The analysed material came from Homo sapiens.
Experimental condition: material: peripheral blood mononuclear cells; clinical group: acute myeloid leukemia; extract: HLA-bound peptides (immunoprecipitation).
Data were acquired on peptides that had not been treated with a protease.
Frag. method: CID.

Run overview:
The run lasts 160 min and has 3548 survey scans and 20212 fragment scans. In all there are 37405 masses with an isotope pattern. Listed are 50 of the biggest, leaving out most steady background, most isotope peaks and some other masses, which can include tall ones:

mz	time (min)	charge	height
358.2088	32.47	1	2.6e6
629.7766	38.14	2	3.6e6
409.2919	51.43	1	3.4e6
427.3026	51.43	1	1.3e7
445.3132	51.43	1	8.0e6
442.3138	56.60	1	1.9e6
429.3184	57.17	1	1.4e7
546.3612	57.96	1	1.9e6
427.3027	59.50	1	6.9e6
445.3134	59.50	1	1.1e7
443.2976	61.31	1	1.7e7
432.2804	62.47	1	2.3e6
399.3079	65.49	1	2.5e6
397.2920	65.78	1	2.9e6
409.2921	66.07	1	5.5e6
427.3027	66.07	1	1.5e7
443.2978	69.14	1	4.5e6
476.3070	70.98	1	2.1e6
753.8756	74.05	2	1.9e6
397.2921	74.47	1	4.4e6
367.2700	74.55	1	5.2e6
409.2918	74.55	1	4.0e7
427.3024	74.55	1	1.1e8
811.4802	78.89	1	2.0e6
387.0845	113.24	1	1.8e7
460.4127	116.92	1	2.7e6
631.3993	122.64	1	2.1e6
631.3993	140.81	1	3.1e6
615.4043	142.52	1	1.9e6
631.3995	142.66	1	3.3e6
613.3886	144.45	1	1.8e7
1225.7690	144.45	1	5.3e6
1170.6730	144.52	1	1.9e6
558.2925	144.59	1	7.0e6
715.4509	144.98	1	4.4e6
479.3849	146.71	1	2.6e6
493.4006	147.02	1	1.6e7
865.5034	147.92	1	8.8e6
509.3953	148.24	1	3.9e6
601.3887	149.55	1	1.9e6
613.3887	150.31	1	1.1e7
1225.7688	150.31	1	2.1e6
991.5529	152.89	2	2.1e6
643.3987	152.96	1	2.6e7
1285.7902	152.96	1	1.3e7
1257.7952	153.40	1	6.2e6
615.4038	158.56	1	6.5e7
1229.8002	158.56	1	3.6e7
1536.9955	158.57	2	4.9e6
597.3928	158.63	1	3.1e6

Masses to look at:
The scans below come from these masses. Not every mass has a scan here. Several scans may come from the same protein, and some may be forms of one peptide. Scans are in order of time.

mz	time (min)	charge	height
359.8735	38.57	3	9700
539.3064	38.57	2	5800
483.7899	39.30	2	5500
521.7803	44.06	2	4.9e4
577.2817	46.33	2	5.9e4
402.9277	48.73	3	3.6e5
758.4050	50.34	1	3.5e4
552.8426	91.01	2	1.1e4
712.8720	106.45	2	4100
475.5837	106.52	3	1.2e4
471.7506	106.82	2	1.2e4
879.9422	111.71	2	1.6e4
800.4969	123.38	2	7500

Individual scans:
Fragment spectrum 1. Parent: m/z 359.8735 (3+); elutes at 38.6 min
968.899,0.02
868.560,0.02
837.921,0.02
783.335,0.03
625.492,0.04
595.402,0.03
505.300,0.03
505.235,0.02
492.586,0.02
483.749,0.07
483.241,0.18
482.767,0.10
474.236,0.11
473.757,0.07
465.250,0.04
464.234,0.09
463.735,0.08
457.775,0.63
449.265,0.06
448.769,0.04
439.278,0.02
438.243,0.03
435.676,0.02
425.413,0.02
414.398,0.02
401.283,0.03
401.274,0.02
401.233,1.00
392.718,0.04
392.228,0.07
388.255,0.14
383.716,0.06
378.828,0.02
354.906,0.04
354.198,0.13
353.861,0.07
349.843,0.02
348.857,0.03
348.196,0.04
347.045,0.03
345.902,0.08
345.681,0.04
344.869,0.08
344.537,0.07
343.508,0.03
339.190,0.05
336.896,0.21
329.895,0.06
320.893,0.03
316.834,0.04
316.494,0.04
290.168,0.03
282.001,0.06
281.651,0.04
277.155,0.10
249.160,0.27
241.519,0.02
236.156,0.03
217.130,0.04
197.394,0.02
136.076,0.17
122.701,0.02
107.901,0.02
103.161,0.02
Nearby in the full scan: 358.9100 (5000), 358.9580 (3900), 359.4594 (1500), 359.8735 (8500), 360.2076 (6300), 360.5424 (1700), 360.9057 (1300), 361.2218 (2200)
Possible identities:
* YLREQGKAL: firm, 99%
Fragment ions:
388.26	y4
401.23	y7++
457.78	y8++
277.16	b2
217.13	b3++
281.65	b4++
345.68	b5++
438.24	b7++
473.76	b8++
392.23	y7-H2O++
392.72	y7-NH3++
448.77	y8-H2O++
449.27	y8-NH3++
465.25	b8-NH3++
249.16	a2
354.20	prec-NH3+++
136.08	imm Y

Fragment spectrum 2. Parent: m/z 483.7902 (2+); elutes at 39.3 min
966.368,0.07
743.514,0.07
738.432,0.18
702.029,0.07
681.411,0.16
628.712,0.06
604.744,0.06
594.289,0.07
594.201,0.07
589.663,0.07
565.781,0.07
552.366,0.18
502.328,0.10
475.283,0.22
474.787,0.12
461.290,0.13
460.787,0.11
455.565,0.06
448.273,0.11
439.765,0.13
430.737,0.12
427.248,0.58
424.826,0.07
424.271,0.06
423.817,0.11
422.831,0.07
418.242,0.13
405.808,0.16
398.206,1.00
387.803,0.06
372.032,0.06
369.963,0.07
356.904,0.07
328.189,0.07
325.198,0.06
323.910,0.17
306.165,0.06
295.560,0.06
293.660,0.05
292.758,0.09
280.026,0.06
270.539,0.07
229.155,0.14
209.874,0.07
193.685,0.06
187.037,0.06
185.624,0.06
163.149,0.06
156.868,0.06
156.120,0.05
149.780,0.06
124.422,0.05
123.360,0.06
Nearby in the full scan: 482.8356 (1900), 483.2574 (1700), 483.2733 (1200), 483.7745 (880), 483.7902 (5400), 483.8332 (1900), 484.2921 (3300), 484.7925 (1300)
Possible identities:
* APRVKEGPL: firm, 99%
Fragment ions:
229.16	y2
448.27	y8++
325.20	b3
424.27	b4
552.37	b5
681.41	b6
738.43	b7
418.24	b8++
439.77	y8-NH3++
474.79	prec-H2O++
475.28	prec-NH3++

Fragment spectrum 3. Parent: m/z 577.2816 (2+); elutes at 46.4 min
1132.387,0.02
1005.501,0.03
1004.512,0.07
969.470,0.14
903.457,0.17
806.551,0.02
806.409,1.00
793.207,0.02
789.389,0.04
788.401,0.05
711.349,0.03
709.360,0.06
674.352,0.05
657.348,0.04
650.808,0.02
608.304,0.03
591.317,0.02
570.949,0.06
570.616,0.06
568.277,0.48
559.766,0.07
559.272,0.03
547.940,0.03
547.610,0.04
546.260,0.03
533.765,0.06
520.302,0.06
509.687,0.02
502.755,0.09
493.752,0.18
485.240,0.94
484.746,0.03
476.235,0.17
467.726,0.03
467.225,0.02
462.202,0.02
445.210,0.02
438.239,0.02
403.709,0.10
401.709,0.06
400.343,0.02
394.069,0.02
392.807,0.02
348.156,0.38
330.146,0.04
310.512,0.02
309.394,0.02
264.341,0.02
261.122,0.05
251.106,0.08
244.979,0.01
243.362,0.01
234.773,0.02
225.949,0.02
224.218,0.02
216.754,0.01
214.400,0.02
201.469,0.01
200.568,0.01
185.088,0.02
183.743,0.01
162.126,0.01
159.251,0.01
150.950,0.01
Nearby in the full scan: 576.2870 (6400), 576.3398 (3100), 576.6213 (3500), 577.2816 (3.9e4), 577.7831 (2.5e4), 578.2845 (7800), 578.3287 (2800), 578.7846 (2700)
Possible identities:
* SPYPTKTQTM: firm, 99%
Fragment ions:
251.11	y2
608.30	y5
709.36	y6
806.41	y7
403.71	y7++
969.47	y8
485.24	y8++
533.77	y9++
348.16	b3
445.21	b4
546.26	b5
674.35	b6
903.46	b8
1004.51	b9
502.76	b9++
462.20	y4-H2O
788.40	y7-H2O
789.39	y7-NH3
476.24	y8-H2O++
330.15	b3-H2O
493.75	b9-H2O++
568.28	prec-H2O++
261.12	PY internal

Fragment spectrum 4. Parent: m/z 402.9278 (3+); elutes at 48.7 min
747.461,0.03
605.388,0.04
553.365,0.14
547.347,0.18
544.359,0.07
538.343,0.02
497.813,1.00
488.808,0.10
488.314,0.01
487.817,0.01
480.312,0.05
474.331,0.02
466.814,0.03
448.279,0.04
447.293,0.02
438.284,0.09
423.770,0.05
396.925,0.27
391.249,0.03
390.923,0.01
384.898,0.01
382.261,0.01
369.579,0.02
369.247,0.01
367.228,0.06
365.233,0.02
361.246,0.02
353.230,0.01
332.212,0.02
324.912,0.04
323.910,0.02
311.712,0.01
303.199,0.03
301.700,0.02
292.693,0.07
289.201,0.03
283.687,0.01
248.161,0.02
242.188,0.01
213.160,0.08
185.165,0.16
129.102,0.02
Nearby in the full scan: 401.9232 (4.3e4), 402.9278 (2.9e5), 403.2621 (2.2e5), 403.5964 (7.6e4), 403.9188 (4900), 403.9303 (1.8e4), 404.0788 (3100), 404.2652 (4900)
Possible identities:
* LVVRHQLLKT: firm, 99%
Fragment ions:
248.16	y2
361.25	y3
474.33	y4
301.70	y5++
448.28	y7++
497.81	y8++
332.21	y8+++
547.35	y9++
365.23	y9+++
213.16	b2
605.39	b5
303.20	b5++
367.23	b6++
423.77	b7++
480.31	b8++
544.36	b9++
292.69	y5-H2O++
488.81	y8-H2O++
538.34	y9-H2O++
185.17	a2
396.93	prec-H2O+++
242.19	LK internal

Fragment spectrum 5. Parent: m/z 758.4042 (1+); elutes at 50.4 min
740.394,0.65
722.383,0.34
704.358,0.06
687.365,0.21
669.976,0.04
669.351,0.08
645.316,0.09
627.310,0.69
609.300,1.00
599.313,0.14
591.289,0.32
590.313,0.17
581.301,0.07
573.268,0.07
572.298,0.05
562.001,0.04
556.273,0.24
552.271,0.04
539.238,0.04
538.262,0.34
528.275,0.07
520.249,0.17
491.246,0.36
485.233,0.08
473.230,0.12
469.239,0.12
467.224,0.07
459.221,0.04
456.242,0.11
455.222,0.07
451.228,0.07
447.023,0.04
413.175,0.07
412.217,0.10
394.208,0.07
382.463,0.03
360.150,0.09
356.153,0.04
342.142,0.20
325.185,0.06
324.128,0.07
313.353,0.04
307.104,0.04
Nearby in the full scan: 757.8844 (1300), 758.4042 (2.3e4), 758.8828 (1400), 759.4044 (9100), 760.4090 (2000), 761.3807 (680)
Possible identities:
* APVGSGSAL: firm, 99%
Fragment ions:
491.25	y6
590.31	y7
687.37	y8
325.19	b4
412.22	b5
469.24	b6
556.27	b7
627.31	b8
473.23	y6-H2O
572.30	y7-H2O
669.35	y8-H2O
394.21	b5-H2O
451.23	b6-H2O
538.26	b7-H2O
609.30	b8-H2O
528.28	a7
599.31	a8
740.39	prec-H2O
485.23	PVGSGS internal

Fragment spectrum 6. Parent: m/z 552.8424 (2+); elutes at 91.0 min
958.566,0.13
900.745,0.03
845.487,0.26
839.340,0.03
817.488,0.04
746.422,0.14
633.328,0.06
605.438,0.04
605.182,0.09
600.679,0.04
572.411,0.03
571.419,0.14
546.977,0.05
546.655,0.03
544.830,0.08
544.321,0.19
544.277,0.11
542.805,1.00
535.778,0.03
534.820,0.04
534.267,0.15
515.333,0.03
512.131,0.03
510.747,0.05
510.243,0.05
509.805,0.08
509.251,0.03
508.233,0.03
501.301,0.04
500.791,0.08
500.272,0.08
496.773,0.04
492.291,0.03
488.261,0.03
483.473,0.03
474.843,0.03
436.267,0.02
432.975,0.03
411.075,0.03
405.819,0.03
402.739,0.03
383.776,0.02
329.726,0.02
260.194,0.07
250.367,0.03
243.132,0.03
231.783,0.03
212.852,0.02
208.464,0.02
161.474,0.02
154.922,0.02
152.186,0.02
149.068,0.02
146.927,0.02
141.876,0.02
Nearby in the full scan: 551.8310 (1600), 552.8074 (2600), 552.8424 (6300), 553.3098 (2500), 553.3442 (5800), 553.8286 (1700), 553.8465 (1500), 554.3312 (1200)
Possible identities:
* RVYDVLVLK: firm, 98%
Fragment ions:
260.19	y2
571.42	y5
534.27	b4
633.33	b5
746.42	b6
845.49	b7
958.57	b8
817.49	a7
544.32	prec-NH3++

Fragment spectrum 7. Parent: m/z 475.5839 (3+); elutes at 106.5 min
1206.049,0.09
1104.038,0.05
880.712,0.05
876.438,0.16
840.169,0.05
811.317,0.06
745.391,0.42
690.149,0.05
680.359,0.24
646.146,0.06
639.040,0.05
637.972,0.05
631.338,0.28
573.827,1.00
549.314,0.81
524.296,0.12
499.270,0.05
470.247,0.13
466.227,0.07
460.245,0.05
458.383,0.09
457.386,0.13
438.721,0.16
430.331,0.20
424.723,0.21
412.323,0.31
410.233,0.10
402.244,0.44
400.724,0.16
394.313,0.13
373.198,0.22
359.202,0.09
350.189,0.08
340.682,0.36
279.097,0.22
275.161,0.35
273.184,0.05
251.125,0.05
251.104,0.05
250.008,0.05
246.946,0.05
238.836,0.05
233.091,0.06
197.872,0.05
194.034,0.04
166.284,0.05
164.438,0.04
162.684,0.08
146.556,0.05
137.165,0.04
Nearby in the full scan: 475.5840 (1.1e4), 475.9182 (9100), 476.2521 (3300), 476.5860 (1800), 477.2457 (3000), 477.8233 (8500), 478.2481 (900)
Possible identities:
* YDVKAPAMFNIR: firm, 99%
Fragment ions:
402.24	y3
549.31	y4
275.16	y4++
680.36	y5
340.68	y5++
424.72	y7++
460.25	y8++
524.30	y9++
573.83	y10++
631.34	y11++
279.10	b2
745.39	b7
373.20	b7++
876.44	b8
438.72	b8++
251.10	a2

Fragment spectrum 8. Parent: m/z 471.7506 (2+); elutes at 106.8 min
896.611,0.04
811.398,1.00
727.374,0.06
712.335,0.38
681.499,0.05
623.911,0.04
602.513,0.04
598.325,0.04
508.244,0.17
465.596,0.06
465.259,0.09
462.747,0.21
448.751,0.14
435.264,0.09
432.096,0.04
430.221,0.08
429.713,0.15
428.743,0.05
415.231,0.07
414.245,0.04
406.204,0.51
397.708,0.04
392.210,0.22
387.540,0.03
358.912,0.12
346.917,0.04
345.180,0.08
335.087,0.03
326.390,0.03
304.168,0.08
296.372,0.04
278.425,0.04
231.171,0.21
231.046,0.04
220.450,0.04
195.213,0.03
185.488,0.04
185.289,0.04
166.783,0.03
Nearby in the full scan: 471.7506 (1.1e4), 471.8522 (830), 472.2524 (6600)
Possible identities:
* SKEYGFVL: firm, 98%
Fragment ions:
231.17	y2
435.26	y4
598.33	y5
727.37	y6
345.18	b3
508.24	b4
712.34	b6
811.40	b7
406.20	b7++
462.75	prec-H2O++
304.17	GFV internal

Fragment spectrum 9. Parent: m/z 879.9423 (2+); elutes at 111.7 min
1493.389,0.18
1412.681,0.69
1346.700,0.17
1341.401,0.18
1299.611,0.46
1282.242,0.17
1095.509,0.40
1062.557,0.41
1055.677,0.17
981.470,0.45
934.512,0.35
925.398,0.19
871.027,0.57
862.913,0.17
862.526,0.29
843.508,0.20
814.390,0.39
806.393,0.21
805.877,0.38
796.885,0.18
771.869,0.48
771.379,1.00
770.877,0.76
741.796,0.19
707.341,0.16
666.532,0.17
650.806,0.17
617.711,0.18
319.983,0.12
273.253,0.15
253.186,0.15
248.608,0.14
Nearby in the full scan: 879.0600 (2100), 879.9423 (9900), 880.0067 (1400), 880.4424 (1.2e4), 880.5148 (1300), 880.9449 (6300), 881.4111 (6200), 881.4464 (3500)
Possible identities:
* PNLNEEQRNGFIQSL: firm, 99%
Fragment ions:
934.51	y8
1062.56	y9
981.47	b8
1095.51	b9
1299.61	b11
1412.68	b12
770.88	b13++
814.39	b14++
805.88	b14-NH3++
771.38	b13++ iso1

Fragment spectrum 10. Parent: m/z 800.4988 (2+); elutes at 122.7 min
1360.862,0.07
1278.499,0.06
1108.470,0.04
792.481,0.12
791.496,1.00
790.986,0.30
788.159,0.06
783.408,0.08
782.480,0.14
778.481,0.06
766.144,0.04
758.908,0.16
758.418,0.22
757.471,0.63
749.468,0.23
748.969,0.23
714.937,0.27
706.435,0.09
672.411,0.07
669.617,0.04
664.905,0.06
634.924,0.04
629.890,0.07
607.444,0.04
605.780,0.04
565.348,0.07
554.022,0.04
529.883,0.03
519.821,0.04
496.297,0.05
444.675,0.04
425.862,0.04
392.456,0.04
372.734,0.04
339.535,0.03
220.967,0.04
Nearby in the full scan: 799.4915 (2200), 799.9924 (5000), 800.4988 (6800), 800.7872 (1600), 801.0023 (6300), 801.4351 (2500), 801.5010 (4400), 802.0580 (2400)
Possible identities: not identified

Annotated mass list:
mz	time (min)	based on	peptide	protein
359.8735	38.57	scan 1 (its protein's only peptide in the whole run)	YLREQGKAL	CUL3 (rests on one peptide)
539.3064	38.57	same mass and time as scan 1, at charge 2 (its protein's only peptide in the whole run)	YLREQGKAL	CUL3 (rests on one peptide)
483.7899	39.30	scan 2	APRVKEGPL	ELF4
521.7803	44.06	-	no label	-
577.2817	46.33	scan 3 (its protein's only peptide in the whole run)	SPYPTKTQTM	RPN1 (rests on one peptide)
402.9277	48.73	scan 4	LVVRHQLLKT	COX7C
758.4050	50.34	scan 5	APVGSGSAL	ELF4
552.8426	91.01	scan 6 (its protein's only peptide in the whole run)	RVYDVLVLK	LY6G6F (rests on one peptide)
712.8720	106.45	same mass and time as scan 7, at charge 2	YDVKAPAMFNIR	RPS3A
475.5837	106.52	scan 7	YDVKAPAMFNIR	RPS3A
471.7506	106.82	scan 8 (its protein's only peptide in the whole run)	SKEYGFVL	MGST3 (rests on one peptide)
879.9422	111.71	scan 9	PNLNEEQRNGFIQSL	spa of Staphylococcus aureus, a contaminant
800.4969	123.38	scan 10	no label	-

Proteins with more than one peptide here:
- Scans 2 and 5: 2 peptides of ETS-related transcription factor Elf-4 (ELF4, Q99607). These scans cover residues 409-417 and 533-541 of its 663 residues.